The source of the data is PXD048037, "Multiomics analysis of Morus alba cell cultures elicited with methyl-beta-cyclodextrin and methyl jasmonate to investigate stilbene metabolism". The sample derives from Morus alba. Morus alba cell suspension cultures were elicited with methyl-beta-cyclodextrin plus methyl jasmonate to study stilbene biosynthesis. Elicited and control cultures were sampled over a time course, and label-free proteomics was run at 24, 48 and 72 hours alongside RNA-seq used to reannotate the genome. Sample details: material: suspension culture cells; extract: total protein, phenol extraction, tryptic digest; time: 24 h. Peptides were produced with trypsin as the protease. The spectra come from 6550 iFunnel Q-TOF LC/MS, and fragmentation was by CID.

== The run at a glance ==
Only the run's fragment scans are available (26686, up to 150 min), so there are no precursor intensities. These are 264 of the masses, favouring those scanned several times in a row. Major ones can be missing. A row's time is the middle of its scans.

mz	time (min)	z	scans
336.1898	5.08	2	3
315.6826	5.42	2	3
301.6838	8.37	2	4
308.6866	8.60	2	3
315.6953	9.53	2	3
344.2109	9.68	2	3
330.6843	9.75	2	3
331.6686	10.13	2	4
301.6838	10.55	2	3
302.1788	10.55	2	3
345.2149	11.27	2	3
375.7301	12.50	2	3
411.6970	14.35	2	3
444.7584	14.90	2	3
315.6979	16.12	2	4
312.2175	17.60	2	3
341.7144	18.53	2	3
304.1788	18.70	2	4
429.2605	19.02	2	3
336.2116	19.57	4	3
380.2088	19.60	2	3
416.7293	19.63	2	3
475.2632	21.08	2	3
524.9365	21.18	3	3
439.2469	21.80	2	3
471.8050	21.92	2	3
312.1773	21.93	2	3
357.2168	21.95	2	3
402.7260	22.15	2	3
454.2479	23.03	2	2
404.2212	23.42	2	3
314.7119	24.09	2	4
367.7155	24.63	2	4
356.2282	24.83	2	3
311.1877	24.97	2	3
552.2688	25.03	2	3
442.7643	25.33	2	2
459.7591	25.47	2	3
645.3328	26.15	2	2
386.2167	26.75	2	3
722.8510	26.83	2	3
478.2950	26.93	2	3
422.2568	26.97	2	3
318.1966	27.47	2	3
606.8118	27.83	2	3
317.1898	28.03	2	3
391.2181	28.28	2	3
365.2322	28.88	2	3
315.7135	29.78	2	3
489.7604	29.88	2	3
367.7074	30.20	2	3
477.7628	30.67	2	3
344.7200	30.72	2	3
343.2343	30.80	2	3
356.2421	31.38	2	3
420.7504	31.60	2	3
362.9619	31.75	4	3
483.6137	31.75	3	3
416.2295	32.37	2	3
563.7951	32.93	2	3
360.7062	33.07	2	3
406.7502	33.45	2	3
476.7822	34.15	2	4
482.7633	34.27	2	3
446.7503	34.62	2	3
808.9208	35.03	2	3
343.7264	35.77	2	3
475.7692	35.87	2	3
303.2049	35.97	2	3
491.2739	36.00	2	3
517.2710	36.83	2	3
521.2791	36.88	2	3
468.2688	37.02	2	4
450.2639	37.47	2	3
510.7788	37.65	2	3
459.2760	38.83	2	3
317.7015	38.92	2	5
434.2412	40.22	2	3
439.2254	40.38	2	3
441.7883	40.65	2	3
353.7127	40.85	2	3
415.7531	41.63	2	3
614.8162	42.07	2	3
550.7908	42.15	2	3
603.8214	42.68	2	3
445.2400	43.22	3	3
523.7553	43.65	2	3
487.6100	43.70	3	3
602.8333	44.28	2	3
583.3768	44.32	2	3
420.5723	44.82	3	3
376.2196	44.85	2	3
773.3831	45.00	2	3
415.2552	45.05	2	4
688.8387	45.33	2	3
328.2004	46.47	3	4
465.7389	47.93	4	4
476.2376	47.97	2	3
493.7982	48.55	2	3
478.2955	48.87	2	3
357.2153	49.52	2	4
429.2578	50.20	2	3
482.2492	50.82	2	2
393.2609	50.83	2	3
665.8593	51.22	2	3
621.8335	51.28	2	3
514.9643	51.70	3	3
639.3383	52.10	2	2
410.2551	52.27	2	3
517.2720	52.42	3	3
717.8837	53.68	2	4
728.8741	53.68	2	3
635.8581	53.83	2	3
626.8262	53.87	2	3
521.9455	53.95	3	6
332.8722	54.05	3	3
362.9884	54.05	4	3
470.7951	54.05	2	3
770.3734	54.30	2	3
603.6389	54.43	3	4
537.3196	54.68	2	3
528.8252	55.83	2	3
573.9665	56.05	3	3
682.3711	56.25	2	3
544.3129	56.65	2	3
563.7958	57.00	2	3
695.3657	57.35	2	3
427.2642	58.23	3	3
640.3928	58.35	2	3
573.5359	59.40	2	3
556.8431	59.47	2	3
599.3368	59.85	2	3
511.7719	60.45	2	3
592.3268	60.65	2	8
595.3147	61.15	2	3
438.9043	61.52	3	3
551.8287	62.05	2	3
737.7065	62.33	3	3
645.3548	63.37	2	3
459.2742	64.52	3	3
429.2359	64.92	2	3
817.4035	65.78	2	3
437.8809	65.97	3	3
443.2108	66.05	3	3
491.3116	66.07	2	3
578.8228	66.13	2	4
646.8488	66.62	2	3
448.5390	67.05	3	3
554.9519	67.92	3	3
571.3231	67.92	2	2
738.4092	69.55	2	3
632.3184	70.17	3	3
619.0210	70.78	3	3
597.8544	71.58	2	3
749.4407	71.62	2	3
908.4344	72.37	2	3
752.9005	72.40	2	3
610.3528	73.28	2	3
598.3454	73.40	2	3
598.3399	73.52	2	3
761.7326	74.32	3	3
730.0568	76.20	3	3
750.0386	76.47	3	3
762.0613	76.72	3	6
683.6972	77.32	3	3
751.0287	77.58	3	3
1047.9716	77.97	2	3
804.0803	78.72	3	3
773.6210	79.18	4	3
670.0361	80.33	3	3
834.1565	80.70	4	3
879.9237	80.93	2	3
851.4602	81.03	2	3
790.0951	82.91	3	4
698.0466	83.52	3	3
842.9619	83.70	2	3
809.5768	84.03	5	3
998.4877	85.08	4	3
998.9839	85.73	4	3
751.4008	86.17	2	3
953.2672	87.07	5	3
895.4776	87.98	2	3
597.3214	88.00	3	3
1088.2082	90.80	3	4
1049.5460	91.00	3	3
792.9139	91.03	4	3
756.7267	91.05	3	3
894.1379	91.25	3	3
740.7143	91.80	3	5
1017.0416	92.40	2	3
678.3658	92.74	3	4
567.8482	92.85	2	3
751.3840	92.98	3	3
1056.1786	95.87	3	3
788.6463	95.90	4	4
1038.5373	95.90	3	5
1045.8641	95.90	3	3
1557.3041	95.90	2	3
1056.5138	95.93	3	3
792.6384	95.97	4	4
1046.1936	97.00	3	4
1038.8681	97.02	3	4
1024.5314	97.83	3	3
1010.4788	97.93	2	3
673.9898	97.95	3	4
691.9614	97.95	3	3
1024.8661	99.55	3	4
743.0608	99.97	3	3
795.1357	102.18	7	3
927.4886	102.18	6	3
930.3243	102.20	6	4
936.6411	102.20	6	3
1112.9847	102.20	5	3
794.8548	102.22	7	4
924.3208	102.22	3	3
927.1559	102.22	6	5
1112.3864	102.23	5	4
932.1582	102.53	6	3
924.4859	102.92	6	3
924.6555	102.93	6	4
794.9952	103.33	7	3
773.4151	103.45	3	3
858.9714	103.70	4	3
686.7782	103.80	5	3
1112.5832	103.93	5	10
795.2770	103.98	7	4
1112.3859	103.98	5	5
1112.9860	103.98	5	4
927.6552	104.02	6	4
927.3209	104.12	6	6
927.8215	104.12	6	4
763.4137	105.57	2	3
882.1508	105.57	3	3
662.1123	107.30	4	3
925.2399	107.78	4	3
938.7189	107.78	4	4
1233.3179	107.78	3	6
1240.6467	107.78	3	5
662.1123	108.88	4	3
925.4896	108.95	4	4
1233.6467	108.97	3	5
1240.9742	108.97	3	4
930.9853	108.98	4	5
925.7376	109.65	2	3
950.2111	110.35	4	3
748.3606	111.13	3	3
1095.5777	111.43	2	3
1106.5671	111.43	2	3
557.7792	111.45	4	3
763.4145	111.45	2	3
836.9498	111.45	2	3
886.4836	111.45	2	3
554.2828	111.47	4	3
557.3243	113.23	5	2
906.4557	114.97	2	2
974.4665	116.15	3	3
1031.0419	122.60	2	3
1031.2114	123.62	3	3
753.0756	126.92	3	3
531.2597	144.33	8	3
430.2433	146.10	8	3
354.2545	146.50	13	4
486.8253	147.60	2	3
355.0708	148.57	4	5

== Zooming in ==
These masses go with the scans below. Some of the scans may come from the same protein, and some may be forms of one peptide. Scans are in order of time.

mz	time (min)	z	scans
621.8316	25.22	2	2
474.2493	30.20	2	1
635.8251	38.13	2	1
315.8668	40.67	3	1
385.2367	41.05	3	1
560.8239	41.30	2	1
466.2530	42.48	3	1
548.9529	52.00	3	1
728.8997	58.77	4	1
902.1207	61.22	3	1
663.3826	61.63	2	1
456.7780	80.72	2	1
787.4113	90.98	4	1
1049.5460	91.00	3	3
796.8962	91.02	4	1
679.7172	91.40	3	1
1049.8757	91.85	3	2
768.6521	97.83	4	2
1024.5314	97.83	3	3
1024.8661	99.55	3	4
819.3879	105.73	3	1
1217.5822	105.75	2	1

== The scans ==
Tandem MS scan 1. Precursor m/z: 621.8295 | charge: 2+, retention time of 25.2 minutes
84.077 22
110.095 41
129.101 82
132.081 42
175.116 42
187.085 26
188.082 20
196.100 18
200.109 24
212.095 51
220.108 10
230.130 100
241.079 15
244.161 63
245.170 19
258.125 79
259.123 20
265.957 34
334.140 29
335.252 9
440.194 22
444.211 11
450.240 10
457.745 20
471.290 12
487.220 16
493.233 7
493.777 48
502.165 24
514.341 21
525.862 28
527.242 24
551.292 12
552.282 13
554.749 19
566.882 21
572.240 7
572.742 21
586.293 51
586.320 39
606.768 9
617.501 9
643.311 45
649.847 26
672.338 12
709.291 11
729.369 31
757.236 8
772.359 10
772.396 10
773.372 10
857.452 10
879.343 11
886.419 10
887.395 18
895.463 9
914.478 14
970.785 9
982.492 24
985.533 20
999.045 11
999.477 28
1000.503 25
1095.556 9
Identified fragments:
ion	m/z
y2+	244.161
y4+	471.290
y6+	729.369
y7+	857.452
y8+	914.478
y8++	457.745
y9+	985.533
y10++	586.320
b2+	258.125
b6+	643.311
b7+	772.359
b8+	886.419
b9+	999.477
y1-H2O+	129.101
a2+	230.130
Interpretation: AWAGKEENIPK - near certain, 99%

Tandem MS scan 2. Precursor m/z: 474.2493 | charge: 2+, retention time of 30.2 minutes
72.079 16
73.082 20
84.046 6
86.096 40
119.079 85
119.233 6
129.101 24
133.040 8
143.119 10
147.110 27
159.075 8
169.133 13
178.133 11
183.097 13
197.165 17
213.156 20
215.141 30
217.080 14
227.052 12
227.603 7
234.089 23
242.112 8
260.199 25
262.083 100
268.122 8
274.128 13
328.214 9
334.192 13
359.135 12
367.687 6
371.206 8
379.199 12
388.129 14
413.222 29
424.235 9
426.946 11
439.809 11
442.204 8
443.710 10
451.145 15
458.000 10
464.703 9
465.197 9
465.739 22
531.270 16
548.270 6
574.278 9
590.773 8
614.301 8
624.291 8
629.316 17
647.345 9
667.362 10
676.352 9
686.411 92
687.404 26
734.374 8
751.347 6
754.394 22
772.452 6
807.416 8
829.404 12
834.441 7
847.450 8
Identified fragments:
ion	m/z
y1+	147.110
y2+	260.199
y6+	686.411
b2+	262.083
b3+	359.135
y1-H2O+	129.101
y7-NH3+	829.404
a2+	234.089
parent-NH3++	465.739
immonium L/I	86.096
immonium C(cam)	133.040
Interpretation: TC[+57.0215]PIDTLK - very likely, 90%

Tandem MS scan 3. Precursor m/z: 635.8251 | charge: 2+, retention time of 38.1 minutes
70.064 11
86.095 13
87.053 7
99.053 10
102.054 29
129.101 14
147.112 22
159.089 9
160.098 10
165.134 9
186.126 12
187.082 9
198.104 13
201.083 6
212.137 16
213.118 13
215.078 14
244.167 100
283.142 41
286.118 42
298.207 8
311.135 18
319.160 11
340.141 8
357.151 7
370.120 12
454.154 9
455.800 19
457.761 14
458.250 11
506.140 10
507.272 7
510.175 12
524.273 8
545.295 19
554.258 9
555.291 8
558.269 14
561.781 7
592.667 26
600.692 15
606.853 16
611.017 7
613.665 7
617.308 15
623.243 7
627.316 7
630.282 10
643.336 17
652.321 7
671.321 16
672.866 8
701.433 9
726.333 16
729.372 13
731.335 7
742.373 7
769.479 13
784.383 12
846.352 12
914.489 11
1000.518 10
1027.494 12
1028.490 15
Compared with scan 1, the neutral mass is about 27.99 Da heavier. Recurring here: that scan's y2+, y6+ and y8+. Shifted by that mass: that scan's b2+ to 286.118.
Identified fragments:
ion	m/z
y1+	147.112
y2+	244.167
y6+	729.372
y8+	914.489
b2+	286.118
b3+	357.151
b6+	671.321
b9+	1027.494
y1-H2O+	129.101
b10-NH3++	554.258
parent-NH3++	627.316
immonium P	70.064
immonium L/I	86.095
immonium E	102.054
immonium W	159.089
b9+ isotope	1028.490
Interpretation: [+27.9949]-AWAGKEENIPK - likely, 80%

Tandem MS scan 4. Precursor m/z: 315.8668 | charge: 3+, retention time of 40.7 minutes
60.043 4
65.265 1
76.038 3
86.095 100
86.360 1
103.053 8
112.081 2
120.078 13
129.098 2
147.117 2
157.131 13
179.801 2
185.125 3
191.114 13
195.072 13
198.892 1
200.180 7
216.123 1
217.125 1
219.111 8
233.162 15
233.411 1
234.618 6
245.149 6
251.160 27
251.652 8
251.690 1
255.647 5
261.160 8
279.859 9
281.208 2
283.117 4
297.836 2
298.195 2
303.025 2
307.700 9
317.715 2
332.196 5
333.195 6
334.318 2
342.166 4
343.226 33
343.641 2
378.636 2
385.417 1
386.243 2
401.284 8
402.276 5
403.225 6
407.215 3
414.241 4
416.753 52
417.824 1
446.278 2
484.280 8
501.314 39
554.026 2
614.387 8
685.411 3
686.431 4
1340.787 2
Identified fragments:
ion	m/z
y4+	501.314
y4++	251.160
y5+	614.387
y5++	307.700
y6++	343.226
y7++	416.753
b2+	261.160
b3+	332.196
b7++	386.243
y4-NH3+	484.280
a2+	233.162
int. FA	219.111
immonium L/I	86.095
immonium F	120.078
Interpretation: LFAIPTKR - near certain, 98%

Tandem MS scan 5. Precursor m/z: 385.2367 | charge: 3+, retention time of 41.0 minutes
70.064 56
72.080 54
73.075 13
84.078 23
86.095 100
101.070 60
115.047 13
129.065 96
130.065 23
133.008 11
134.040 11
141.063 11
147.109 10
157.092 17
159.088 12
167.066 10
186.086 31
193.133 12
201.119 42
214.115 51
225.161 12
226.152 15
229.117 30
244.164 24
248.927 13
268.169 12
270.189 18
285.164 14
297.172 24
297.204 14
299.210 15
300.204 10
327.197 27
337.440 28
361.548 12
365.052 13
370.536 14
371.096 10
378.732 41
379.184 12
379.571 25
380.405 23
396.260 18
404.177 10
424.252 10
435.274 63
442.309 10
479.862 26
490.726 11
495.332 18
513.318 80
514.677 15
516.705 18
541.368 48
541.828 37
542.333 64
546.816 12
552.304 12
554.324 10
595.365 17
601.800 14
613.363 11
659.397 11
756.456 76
Identified fragments:
ion	m/z
y1+	147.109
y6+	659.397
y7+	756.456
y7++	378.732
y8++	435.274
y10++	513.318
y11++	541.828
b2+	129.065
b3+	186.086
b7+	552.304
a2+	101.070
int. GGV	214.115
int. PGIK	396.260
immonium P	70.064
immonium V	72.080
immonium L/I	86.095
Interpretation: AGGVLPGIKVDK - near certain, 99%

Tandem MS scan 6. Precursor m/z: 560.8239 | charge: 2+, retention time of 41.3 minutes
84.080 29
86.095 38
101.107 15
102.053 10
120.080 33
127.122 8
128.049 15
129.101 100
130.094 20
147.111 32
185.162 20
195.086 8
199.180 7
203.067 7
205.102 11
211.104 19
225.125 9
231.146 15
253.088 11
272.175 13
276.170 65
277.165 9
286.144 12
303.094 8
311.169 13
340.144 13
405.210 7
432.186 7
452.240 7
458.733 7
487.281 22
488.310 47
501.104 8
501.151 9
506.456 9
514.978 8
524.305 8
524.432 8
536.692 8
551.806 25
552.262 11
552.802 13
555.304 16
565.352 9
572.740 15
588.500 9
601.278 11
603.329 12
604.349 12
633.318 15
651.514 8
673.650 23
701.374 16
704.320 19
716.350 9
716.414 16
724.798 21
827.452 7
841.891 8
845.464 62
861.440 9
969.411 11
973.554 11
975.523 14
Identified fragments:
ion	m/z
y1+	147.111
y4+	488.310
y5+	603.329
y6+	716.414
y7+	845.464
y8+	973.554
y8++	487.281
b2+	276.170
b3+	405.210
b5+	633.318
b7+	861.440
y1-H2O+	129.101
y7-H2O+	827.452
parent-H2O++	551.806
immonium K-NH3	84.080
immonium L/I	86.095
immonium K	101.107
immonium E	102.053
immonium F	120.080
Interpretation: FKEIDEVIK - very likely, 90%

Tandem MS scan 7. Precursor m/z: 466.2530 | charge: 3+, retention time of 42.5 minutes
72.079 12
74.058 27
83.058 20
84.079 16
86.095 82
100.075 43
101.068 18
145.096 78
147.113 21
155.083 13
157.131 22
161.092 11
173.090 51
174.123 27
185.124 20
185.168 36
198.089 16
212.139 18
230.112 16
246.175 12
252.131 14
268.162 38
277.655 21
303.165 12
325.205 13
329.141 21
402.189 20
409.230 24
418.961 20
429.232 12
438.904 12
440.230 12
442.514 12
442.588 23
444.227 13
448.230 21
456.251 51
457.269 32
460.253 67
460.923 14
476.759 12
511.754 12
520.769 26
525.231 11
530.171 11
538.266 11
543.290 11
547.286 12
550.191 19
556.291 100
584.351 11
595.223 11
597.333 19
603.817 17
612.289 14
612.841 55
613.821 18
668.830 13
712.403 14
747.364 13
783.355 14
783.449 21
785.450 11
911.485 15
Identified fragments:
ion	m/z
y1+	147.113
y6+	712.403
y7+	783.449
y9+	911.485
y9++	456.251
y10++	520.769
y11++	556.291
y12++	612.841
b2+	173.090
y11-H2O++	547.286
y12-H2O++	603.817
b2-H2O+	155.083
b3-H2O+	268.162
a2+	145.096
parent-H2O+++	460.253
immonium V	72.079
immonium L/I	86.095
Interpretation: ATLAEGAAESLHVK - near certain, 99%

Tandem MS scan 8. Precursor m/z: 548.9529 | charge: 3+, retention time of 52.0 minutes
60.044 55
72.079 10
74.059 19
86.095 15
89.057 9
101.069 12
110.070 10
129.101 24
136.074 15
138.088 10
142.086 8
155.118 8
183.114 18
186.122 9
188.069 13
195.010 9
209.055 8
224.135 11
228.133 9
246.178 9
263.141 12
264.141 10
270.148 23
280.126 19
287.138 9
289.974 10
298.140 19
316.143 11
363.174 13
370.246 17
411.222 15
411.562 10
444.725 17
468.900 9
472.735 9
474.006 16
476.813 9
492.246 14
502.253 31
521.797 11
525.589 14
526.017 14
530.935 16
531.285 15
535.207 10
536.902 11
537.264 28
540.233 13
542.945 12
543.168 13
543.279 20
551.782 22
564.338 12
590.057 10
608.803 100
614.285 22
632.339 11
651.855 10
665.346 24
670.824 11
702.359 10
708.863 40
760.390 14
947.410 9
Identified fragments:
ion	m/z
y8++	502.253
y9++	551.782
y10++	608.803
y11++	665.346
y12++	708.863
b1+	142.086
b5+	543.279
b3-H2O+	298.140
b4-H2O+	411.222
parent-H2O+++	542.945
immonium S	60.044
immonium V	72.079
immonium L/I	86.095
Interpretation: [+27.9949]-LSSINVENVESNRR - toss-up, 40%

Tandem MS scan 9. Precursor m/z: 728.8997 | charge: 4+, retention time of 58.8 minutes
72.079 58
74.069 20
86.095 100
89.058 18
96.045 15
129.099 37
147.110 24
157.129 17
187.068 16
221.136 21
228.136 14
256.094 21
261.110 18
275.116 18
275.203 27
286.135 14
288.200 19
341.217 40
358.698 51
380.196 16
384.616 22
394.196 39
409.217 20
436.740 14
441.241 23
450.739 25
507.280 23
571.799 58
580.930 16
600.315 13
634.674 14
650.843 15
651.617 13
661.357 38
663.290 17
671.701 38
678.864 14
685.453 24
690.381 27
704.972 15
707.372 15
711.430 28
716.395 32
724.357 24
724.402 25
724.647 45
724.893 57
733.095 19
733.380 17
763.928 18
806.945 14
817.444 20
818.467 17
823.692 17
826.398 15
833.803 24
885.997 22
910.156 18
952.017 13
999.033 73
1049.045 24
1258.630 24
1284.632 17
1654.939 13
Identified fragments:
ion	m/z
y1+	147.110
y2+	275.203
y7+	716.395
y7++	358.698
y8+	817.444
y8++	409.217
y12+	1258.630
y15++	806.945
y17++	885.997
y19+++	671.701
y23+++	833.803
y25+++	910.156
b7++	394.196
b8++	450.739
b9++	507.280
b10++	571.799
b11++	600.315
b12++	650.843
b13++	707.372
b14++	763.928
b15+	1654.939
b18++	999.033
parent-H2O++++	724.402
parent-NH3++++	724.647
int. LN	228.136
immonium V	72.079
immonium L/I	86.095
parent-NH3++++ isotope	724.893
Interpretation: ALNDHHVLLEGTLLKPNMVTPGSEAKK - near certain, 99%

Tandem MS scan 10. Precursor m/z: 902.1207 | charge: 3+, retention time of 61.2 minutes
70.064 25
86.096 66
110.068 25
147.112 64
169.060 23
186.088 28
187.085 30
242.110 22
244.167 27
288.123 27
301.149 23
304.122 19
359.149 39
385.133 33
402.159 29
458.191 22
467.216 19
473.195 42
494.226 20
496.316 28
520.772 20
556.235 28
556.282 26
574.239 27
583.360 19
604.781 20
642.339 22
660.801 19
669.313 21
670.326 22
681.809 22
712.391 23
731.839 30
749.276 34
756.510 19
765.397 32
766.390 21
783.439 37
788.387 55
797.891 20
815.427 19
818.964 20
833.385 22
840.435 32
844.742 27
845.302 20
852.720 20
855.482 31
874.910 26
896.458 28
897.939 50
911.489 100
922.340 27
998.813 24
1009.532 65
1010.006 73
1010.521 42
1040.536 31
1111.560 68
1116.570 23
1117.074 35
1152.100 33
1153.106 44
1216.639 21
Compared with scan 7, the neutral mass is about 1307.60 Da heavier. The peaks in common include scan 7's y1+, y6+, y7+, y9+, y10++ and y11++.
Identified fragments:
ion	m/z
y1+	147.112
y4+	496.316
y5+	583.360
y6+	712.391
y7+	783.439
y9+	911.489
y10+	1040.536
y10++	520.772
y11+	1111.560
y11++	556.282
y20++	1009.532
y22++	1116.570
y23++	1152.100
y24++	1216.639
b2+	186.088
b4+	402.159
b5+	473.195
b6+	574.239
y17-NH3++	840.435
b2-NH3+	169.060
b4-NH3+	385.133
b6-H2O+	556.235
b7-H2O+	669.313
b14-NH3++	681.809
b15-H2O++	731.839
b16-H2O++	788.387
parent-NH3+++	896.458
int. KGD	301.149
immonium L/I	86.096
immonium H	110.068
y22++ isotope	1117.074
Interpretation: ANSEATLGTYKGDATLAEGAAESLHVK - near certain, 99%

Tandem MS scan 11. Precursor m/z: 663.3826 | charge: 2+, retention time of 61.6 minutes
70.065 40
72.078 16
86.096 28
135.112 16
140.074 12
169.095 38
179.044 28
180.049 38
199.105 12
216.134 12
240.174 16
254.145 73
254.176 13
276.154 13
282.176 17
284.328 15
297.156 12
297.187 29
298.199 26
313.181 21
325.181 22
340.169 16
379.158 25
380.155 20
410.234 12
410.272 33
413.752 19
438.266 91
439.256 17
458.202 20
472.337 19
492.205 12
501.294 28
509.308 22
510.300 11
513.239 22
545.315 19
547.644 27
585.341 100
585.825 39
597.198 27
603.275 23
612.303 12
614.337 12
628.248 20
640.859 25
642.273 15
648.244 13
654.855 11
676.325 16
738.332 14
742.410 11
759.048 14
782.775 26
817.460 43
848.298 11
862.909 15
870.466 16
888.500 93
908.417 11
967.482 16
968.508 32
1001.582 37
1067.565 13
Identified fragments:
ion	m/z
y8+	817.460
y9+	888.500
y10+	1001.582
y10++	501.294
y12++	585.341
b3+	254.145
b4+	325.181
b5+	438.266
b6+	509.308
immonium P	70.065
immonium V	72.078
immonium L/I	86.096
Interpretation: VGPALACGNAIVIK - long shot, 35%

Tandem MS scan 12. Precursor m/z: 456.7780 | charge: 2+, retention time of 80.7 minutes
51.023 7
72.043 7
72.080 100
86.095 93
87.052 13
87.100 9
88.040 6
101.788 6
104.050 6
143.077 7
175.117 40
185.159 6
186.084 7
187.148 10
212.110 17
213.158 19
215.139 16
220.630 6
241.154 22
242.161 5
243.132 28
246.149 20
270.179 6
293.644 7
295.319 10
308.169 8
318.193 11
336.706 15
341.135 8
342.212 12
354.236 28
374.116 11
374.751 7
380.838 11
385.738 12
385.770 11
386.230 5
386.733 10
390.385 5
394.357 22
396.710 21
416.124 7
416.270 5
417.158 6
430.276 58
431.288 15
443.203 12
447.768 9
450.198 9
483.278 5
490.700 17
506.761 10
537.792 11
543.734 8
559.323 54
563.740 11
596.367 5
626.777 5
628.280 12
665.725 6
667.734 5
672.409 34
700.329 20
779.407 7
Identified fragments:
ion	m/z
y1+	175.117
y4+	430.276
y5+	559.323
y6+	672.409
y6++	336.706
b2+	241.154
b3+	354.236
b4+	483.278
b5+	596.367
a2+	213.158
parent-H2O++	447.768
int. LE-CO	215.139
int. LE	243.132
immonium V	72.080
immonium L/I	86.095
Interpretation: [+27.9949]-IVLELAAR - very likely, 85%

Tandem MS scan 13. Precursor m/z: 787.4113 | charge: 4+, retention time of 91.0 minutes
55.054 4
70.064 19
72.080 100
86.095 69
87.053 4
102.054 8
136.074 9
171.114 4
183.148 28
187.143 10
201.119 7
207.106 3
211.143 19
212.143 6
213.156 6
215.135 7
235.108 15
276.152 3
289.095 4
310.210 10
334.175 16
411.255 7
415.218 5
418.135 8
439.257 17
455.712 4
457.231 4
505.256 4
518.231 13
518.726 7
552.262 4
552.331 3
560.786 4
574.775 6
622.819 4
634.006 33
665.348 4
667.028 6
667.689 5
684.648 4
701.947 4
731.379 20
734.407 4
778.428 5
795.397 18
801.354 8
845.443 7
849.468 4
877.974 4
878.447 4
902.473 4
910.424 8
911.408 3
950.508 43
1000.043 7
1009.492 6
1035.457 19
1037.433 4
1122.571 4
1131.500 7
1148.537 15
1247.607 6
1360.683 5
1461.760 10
Identified fragments:
ion	m/z
y2+	276.152
y7+	795.397
y8+	910.424
y8++	455.712
y9+	1009.492
y9++	505.256
y10+	1122.571
y13+	1461.760
y13++	731.379
y15++	845.443
y17++	950.508
y17+++	634.006
y18++	1000.043
y18+++	667.028
b2+	235.108
b3+	334.175
b9+	1035.457
b10+	1148.537
b11+	1247.607
b10-NH3+	1131.500
int. AV	171.114
int. PI-CO	183.148
int. PI	211.143
int. C[+57.0215]Q	289.095
int. LVP	310.210
int. C[+57.0215]QE	418.135
int. PIVE	439.257
int. PIVEPE	665.348
immonium P	70.064
immonium V	72.080
immonium L/I	86.095
immonium E	102.054
immonium Y	136.074
Interpretation: YAVIC[+57.0215]QENGLVPIVEPEILVDGPHDIEK - very likely, 90%

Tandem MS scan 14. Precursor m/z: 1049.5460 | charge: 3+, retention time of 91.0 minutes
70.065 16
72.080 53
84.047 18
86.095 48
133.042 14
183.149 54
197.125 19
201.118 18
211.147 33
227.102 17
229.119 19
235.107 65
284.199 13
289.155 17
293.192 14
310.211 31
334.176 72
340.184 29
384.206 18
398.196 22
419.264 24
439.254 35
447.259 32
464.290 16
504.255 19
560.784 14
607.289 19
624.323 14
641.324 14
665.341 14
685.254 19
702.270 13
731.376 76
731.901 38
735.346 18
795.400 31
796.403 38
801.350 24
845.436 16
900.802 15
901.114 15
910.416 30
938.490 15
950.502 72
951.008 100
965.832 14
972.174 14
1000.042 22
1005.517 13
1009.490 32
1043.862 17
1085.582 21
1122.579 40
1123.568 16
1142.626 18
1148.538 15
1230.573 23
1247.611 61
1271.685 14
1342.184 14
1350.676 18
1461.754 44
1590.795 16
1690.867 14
The same neutral mass as scan 13, at another charge and at about the same time. The peaks in common include that scan's y8+, y9+, y10+, y13+, y13++, y15++, y17++ and y18++.
Identified fragments:
ion	m/z
y5+	641.324
y7+	795.400
y8+	910.416
y9+	1009.490
y10+	1122.579
y13+	1461.754
y13++	731.376
y14+	1590.795
y15++	845.436
y17++	950.502
y18++	1000.042
y24++	1350.676
b2+	235.107
b3+	334.176
b4+	447.259
b5+	607.289
b6+	735.346
b10+	1148.538
b11+	1247.611
b11-NH3+	1230.573
a4+	419.264
parent-NH3+++	1043.862
int. EP	227.102
int. VE	229.119
int. AVI	284.199
int. LVP	310.211
int. PEI	340.184
int. PIVE	439.254
immonium P	70.065
immonium V	72.080
immonium L/I	86.095
immonium C(cam)	133.042
y17++ isotope	951.008
Interpretation: YAVIC[+57.0215]QENGLVPIVEPEILVDGPHDIEK - near certain, 99%

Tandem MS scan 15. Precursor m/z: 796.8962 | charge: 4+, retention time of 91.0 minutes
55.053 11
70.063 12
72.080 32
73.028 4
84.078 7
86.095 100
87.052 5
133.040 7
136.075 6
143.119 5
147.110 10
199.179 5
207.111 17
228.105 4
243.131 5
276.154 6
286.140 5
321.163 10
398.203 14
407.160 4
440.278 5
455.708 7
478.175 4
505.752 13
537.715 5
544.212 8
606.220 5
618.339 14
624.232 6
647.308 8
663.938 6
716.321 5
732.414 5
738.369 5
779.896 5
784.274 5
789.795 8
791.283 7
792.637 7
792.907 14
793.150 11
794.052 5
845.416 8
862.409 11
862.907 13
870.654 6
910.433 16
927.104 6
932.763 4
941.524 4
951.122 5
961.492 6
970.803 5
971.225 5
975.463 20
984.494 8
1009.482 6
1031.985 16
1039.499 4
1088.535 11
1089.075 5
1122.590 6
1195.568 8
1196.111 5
Identified fragments:
ion	m/z
y1+	147.110
y2+	276.154
y5++	321.163
y6+	738.369
y7++	398.203
y8+	910.433
y8++	455.708
y9+	1009.482
y10+	1122.590
y11++	618.339
y25+++	951.122
a2+	207.111
parent-NH3++++	792.637
int. EI	243.131
immonium P	70.063
immonium V	72.080
immonium L/I	86.095
immonium C(cam)	133.040
immonium Y	136.075
Interpretation: YAVIC[+57.0215]QENGLVPIVEPEILVDGPHDIEK with a calcium ion in place of two protons (+37.947 Da) (unlocalised) - toss-up, 40%

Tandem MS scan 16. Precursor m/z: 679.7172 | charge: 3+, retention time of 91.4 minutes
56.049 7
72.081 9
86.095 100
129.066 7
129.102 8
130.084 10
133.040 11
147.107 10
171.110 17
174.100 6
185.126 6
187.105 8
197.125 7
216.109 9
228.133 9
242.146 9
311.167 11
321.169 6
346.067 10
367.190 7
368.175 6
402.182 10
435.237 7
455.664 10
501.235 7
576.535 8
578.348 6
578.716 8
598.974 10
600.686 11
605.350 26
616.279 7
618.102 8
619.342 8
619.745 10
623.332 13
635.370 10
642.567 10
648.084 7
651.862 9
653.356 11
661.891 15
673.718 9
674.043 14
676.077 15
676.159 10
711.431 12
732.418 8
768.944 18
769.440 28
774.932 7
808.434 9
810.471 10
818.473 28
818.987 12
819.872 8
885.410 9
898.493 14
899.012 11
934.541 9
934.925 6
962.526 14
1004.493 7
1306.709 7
Identified fragments:
ion	m/z
y7+	619.342
y8+	732.418
y9++	435.237
y13++	605.350
y14++	661.891
y15++	711.431
y16++	768.944
y17++	818.473
y18++	898.493
y20++	962.526
b2+	171.110
b3+	242.146
b4+	402.182
b6+	616.279
b13++	653.356
y1-H2O+	129.102
y1-NH3+	130.084
parent-H2O+++	673.718
parent-NH3+++	674.043
int. GA	129.066
int. LGG	228.133
immonium V	72.081
immonium L/I	86.095
y16++ isotope	769.440
Interpretation: LGAC[+57.0215]VDVLGGLIHIGIGSSAK - very likely, 90%

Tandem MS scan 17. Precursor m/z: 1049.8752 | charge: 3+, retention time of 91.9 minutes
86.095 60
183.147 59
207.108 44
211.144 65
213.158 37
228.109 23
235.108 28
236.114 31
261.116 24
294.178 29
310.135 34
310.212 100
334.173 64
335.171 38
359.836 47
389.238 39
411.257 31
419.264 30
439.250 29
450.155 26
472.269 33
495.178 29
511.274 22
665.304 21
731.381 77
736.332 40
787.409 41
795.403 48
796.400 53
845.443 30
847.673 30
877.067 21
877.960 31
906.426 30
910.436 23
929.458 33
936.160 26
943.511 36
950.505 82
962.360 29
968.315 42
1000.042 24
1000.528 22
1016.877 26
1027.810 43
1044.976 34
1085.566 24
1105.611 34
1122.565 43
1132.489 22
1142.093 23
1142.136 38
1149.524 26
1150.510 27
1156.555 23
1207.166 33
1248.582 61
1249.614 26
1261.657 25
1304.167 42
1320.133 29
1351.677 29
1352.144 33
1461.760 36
Identified fragments:
ion	m/z
y3+	389.238
y7+	795.403
y8+	910.436
y10+	1122.565
y13+	1461.760
y13++	731.381
y15++	845.443
y17++	950.505
y18++	1000.042
b2+	235.108
b3+	334.173
b10+	1149.524
b11+	1248.582
b10-NH3+	1132.489
int. LVP	310.212
immonium L/I	86.095
Interpretation: YAVIC[+57.0215]QEN[+0.9840]GLVPIVEPEILVDGPHDIEK - toss-up, 45%; else YAVIC[+57.0215]Q[+0.9840]ENGLVPIVEPEILVDGPHDIEK - long shot, 35%; else YAVIC[+57.0215]QENGLVPIVEPEILVDGPHDIEK isolated at M+1 - long shot, 5%

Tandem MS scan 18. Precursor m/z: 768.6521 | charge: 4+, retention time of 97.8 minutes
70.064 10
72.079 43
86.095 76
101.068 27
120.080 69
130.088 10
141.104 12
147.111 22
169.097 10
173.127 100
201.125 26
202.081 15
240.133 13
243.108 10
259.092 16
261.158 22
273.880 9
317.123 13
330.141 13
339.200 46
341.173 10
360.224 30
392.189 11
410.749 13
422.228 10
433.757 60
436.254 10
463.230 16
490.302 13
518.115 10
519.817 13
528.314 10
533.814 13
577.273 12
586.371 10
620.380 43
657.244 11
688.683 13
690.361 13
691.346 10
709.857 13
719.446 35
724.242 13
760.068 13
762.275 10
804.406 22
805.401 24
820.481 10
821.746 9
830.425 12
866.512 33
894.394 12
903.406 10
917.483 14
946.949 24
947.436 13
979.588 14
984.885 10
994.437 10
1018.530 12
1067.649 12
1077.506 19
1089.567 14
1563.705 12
Identified fragments:
ion	m/z
y1+	147.111
y2+	261.158
y3+	392.189
y4+	463.230
y5+	577.273
y6+	690.361
y7+	804.406
y8+	917.483
y9+	1018.530
y10+	1089.567
y14+	1563.705
y17++	903.406
y18++	946.949
b2+	201.125
b9+	820.481
y1-NH3+	130.088
y17-H2O++	894.394
a2+	173.127
int. PA	169.097
int. SGG	202.081
int. PAA	240.133
int. GGQ	243.108
int. EE	259.092
int. SGGQ	330.141
int. VPAA	339.200
int. IVF	360.224
int. PAAVP	436.254
int. PAIVF	528.314
immonium P	70.064
immonium V	72.079
immonium L/I	86.095
immonium F	120.080
Interpretation: TVPAAVPAIVFLSGGQSEEEATLNLNAMNK - near certain, 99%

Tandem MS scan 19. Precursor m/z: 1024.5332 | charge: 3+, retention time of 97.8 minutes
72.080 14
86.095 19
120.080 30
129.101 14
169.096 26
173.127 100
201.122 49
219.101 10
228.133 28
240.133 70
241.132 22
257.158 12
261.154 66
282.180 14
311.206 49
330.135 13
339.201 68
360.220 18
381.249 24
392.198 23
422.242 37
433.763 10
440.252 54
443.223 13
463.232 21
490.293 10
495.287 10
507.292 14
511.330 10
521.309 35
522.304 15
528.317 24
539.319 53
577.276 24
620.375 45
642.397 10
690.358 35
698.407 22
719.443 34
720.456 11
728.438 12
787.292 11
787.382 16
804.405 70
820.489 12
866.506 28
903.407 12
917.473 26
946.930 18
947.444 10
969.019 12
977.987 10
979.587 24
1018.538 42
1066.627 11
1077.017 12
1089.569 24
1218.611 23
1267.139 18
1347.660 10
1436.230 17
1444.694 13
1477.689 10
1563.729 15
Same neutral mass as scan 18, in a different charge state and at about the same time. Recurring here: that scan's y6+, y7+, y8+, y9+, y10+, y14+, y17++ and y18++.
Identified fragments:
ion	m/z
y2+	261.154
y3+	392.198
y4+	463.232
y5+	577.276
y6+	690.358
y7+	804.405
y8+	917.473
y9+	1018.538
y10+	1089.569
y11+	1218.611
y12+	1347.660
y14+	1563.729
y17++	903.407
y18++	946.930
y20++	1077.017
y24++	1267.139
y28++	1436.230
b2+	201.122
b5+	440.252
b6+	539.319
b9+	820.489
b11+	1066.627
y1-H2O+	129.101
y7-NH3+	787.382
b5-H2O+	422.242
b6-H2O+	521.309
a2+	173.127
int. PA	169.096
int. LN	228.133
int. PAA	240.133
int. PAI	282.180
int. VPAA	339.201
int. VPAI	381.249
int. PAAVPA	507.292
int. PAIVF	528.317
immonium V	72.080
immonium L/I	86.095
immonium F	120.080
Interpretation: TVPAAVPAIVFLSGGQSEEEATLNLNAMNK - near certain, 99%

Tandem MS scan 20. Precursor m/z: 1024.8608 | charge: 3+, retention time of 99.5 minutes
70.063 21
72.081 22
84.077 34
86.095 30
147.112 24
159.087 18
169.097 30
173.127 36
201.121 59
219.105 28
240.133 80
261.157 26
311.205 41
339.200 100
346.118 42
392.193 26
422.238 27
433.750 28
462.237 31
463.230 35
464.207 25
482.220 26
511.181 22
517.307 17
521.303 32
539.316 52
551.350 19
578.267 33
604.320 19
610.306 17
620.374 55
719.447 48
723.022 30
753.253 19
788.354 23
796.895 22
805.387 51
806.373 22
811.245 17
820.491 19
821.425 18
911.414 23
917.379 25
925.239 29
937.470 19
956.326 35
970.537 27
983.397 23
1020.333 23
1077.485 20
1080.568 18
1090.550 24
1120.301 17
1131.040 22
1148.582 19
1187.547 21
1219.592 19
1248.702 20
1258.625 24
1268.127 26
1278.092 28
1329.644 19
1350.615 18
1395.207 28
Against scan 18, the neutral mass is about 0.98 Da heavier. Shared peaks include scan 18's b2+, b9+, y1+, y2+, y3+ and y4+. Moved by the same mass: scan 18's y5+ to 578.267, y7+ to 805.387, y10+ to 1090.550.
Identified fragments:
ion	m/z
y1+	147.112
y2+	261.157
y3+	392.193
y4+	463.230
y5+	578.267
y7+	805.387
y10+	1090.550
y11+	1219.592
y11++	610.306
y20++	1077.485
b2+	201.121
b6+	539.316
b9+	820.491
y7-NH3+	788.354
y24-H2O++	1258.625
b5-H2O+	422.238
b6-H2O+	521.303
a2+	173.127
int. PAA	240.133
int. VPAA	339.200
immonium P	70.063
immonium V	72.081
immonium L/I	86.095
Interpretation: TVPAAVPAIVFLSGGQSEEEATLNLN[+0.9840]AMNK - very likely, 85%

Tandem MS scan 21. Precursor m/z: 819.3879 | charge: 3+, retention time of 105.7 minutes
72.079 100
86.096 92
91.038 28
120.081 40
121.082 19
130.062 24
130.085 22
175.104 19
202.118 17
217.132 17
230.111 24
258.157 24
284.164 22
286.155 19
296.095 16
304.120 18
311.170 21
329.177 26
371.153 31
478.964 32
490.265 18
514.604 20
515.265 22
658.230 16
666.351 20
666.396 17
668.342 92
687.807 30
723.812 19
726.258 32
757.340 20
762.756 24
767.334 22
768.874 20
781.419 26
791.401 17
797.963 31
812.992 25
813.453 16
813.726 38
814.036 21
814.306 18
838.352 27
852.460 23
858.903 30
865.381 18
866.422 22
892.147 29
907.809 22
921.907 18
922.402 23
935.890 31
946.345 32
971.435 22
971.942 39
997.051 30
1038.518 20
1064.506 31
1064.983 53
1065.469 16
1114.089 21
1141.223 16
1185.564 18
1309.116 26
Identified fragments:
ion	m/z
y6+	668.342
y7+	781.419
y8+	852.460
y10+	1038.518
y11+	1185.564
y16++	921.907
y17++	971.435
b3+	230.111
b4+	329.177
b5+	515.265
y1-NH3+	130.085
b4-H2O+	311.170
a3+	202.118
immonium V	72.079
immonium L/I	86.096
immonium F	120.081
y16++ isotope	922.402
y17++ isotope	971.942
Interpretation: AGTVWVNC[+57.0215]FDVFDAAIPFGGYK, carrying a sodium ion in place of a proton (+21.982 Da) at an undetermined site - toss-up, 40%

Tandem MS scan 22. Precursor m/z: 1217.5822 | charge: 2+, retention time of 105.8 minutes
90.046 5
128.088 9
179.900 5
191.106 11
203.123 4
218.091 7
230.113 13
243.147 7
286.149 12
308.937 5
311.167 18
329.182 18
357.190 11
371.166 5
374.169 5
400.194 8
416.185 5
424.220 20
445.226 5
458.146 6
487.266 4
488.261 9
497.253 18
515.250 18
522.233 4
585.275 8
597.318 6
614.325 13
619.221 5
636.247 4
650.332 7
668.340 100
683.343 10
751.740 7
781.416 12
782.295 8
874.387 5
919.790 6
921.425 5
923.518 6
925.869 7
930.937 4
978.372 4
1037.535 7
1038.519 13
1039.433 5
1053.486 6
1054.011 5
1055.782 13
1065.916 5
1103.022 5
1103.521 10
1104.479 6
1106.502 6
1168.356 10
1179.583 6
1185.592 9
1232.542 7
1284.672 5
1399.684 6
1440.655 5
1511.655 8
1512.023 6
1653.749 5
Identified fragments:
ion	m/z
y4+	424.220
y6+	668.340
y7+	781.416
y10+	1038.519
y11+	1185.592
y12+	1284.672
y13+	1399.684
y18++	1053.486
y19++	1103.022
b3+	230.113
b4+	329.182
b6+	614.325
b13+	1511.655
b15+	1653.749
b4-H2O+	311.167
b5-H2O+	497.253
b11-NH3+	1232.542
int. WVN	400.194
int. PFGGY	522.233
y19++ isotope	1103.521
Interpretation: AGTVWVNC[+57.0215]FDVFDAAIPFGGYK - near certain, 99%

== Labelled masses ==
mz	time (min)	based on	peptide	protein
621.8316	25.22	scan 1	AWAGKEENIPK	Fructose-bisphosphate aldolase (W9R450)
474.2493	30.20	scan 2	TC[+57.0215]PIDTLK	Hydrophobic seed protein domain-containing protein (W9QT09)
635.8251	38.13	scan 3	[+27.9949]-AWAGKEENIPK (uncertain)	Fructose-bisphosphate aldolase (W9R450), if the peptide is right
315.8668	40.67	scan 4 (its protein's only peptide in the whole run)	LFAIPTKR	F5H (rests on one peptide)
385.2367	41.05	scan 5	AGGVLPGIKVDK	Fructose-bisphosphate aldolase (W9R450)
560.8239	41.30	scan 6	FKEIDEVIK	aldehyde dehydrogenase (NAD(+)) (W9RMT5)
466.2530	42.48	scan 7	ATLAEGAAESLHVK	Fructose-bisphosphate aldolase (W9R450)
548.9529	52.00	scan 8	[+27.9949]-LSSINVENVESNRR (only a guess)	Fructose-bisphosphate aldolase (W9R450), if the peptide is right
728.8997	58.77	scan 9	ALNDHHVLLEGTLLKPNMVTPGSEAKK	Fructose-bisphosphate aldolase (W9R450)
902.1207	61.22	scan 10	ANSEATLGTYKGDATLAEGAAESLHVK	Fructose-bisphosphate aldolase (W9R450)
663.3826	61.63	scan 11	VGPALACGNAIVIK (only a guess)	aldehyde dehydrogenase (NAD(+)) (W9RMT5), if the peptide is right
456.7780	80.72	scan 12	[+27.9949]-IVLELAAR	aldehyde dehydrogenase (NAD(+)) (W9RMT5)
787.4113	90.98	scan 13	YAVIC[+57.0215]QENGLVPIVEPEILVDGPHDIEK	Fructose-bisphosphate aldolase (W9R450)
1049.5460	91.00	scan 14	YAVIC[+57.0215]QENGLVPIVEPEILVDGPHDIEK	Fructose-bisphosphate aldolase (W9R450)
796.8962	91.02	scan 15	YAVIC[+57.0215]QENGLVPIVEPEILVDGPHDIEK + a calcium ion in place of two protons (+37.947 Da) (site open) (only a guess)	Fructose-bisphosphate aldolase (W9R450), if the peptide is right
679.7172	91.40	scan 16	LGAC[+57.0215]VDVLGGLIHIGIGSSAK	Hydrophobic seed protein domain-containing protein (W9QT09)
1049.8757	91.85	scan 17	YAVIC[+57.0215]QEN[+0.9840]GLVPIVEPEILVDGPHDIEK (modification uncertain)	Fructose-bisphosphate aldolase (W9R450)
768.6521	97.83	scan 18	TVPAAVPAIVFLSGGQSEEEATLNLNAMNK	Fructose-bisphosphate aldolase (W9R450)
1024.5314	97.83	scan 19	TVPAAVPAIVFLSGGQSEEEATLNLNAMNK	Fructose-bisphosphate aldolase (W9R450)
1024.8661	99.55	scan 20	TVPAAVPAIVFLSGGQSEEEATLNLN[+0.9840]AMNK	Fructose-bisphosphate aldolase (W9R450)
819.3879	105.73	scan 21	AGTVWVNC[+57.0215]FDVFDAAIPFGGYK, carrying a sodium ion in place of a proton (+21.982 Da) at an undetermined site (only a guess)	aldehyde dehydrogenase (NAD(+)) (W9RMT5), if the peptide is right
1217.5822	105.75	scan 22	AGTVWVNC[+57.0215]FDVFDAAIPFGGYK	aldehyde dehydrogenase (NAD(+)) (W9RMT5)

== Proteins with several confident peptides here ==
- Scans 1, 5, 7, 9, 10, 13, 14, 17, 18, 19 and 20: 7 peptides of Fructose-bisphosphate aldolase (L484_013807, W9R450, Morus notabilis). These scans cover residues 95-106, 169-196, 211-237, 254-283, 307-317 and 328-354 of its 358 residues. Scans 3, 8 and 15 may belong here too.
- Scans 2 and 16: 2 peptides of Hydrophobic seed protein domain-containing protein (L484_009307, W9QT09, Morus notabilis). These scans cover residues 195-223 of its 279 residues.
- Scans 6, 12 and 22: 3 peptides of aldehyde dehydrogenase (NAD(+)) (L484_014994, W9RMT5, Morus notabilis). These scans cover residues 297-304, 455-463 and 493-514 of its 546 residues. Scans 11 and 21 may belong here too.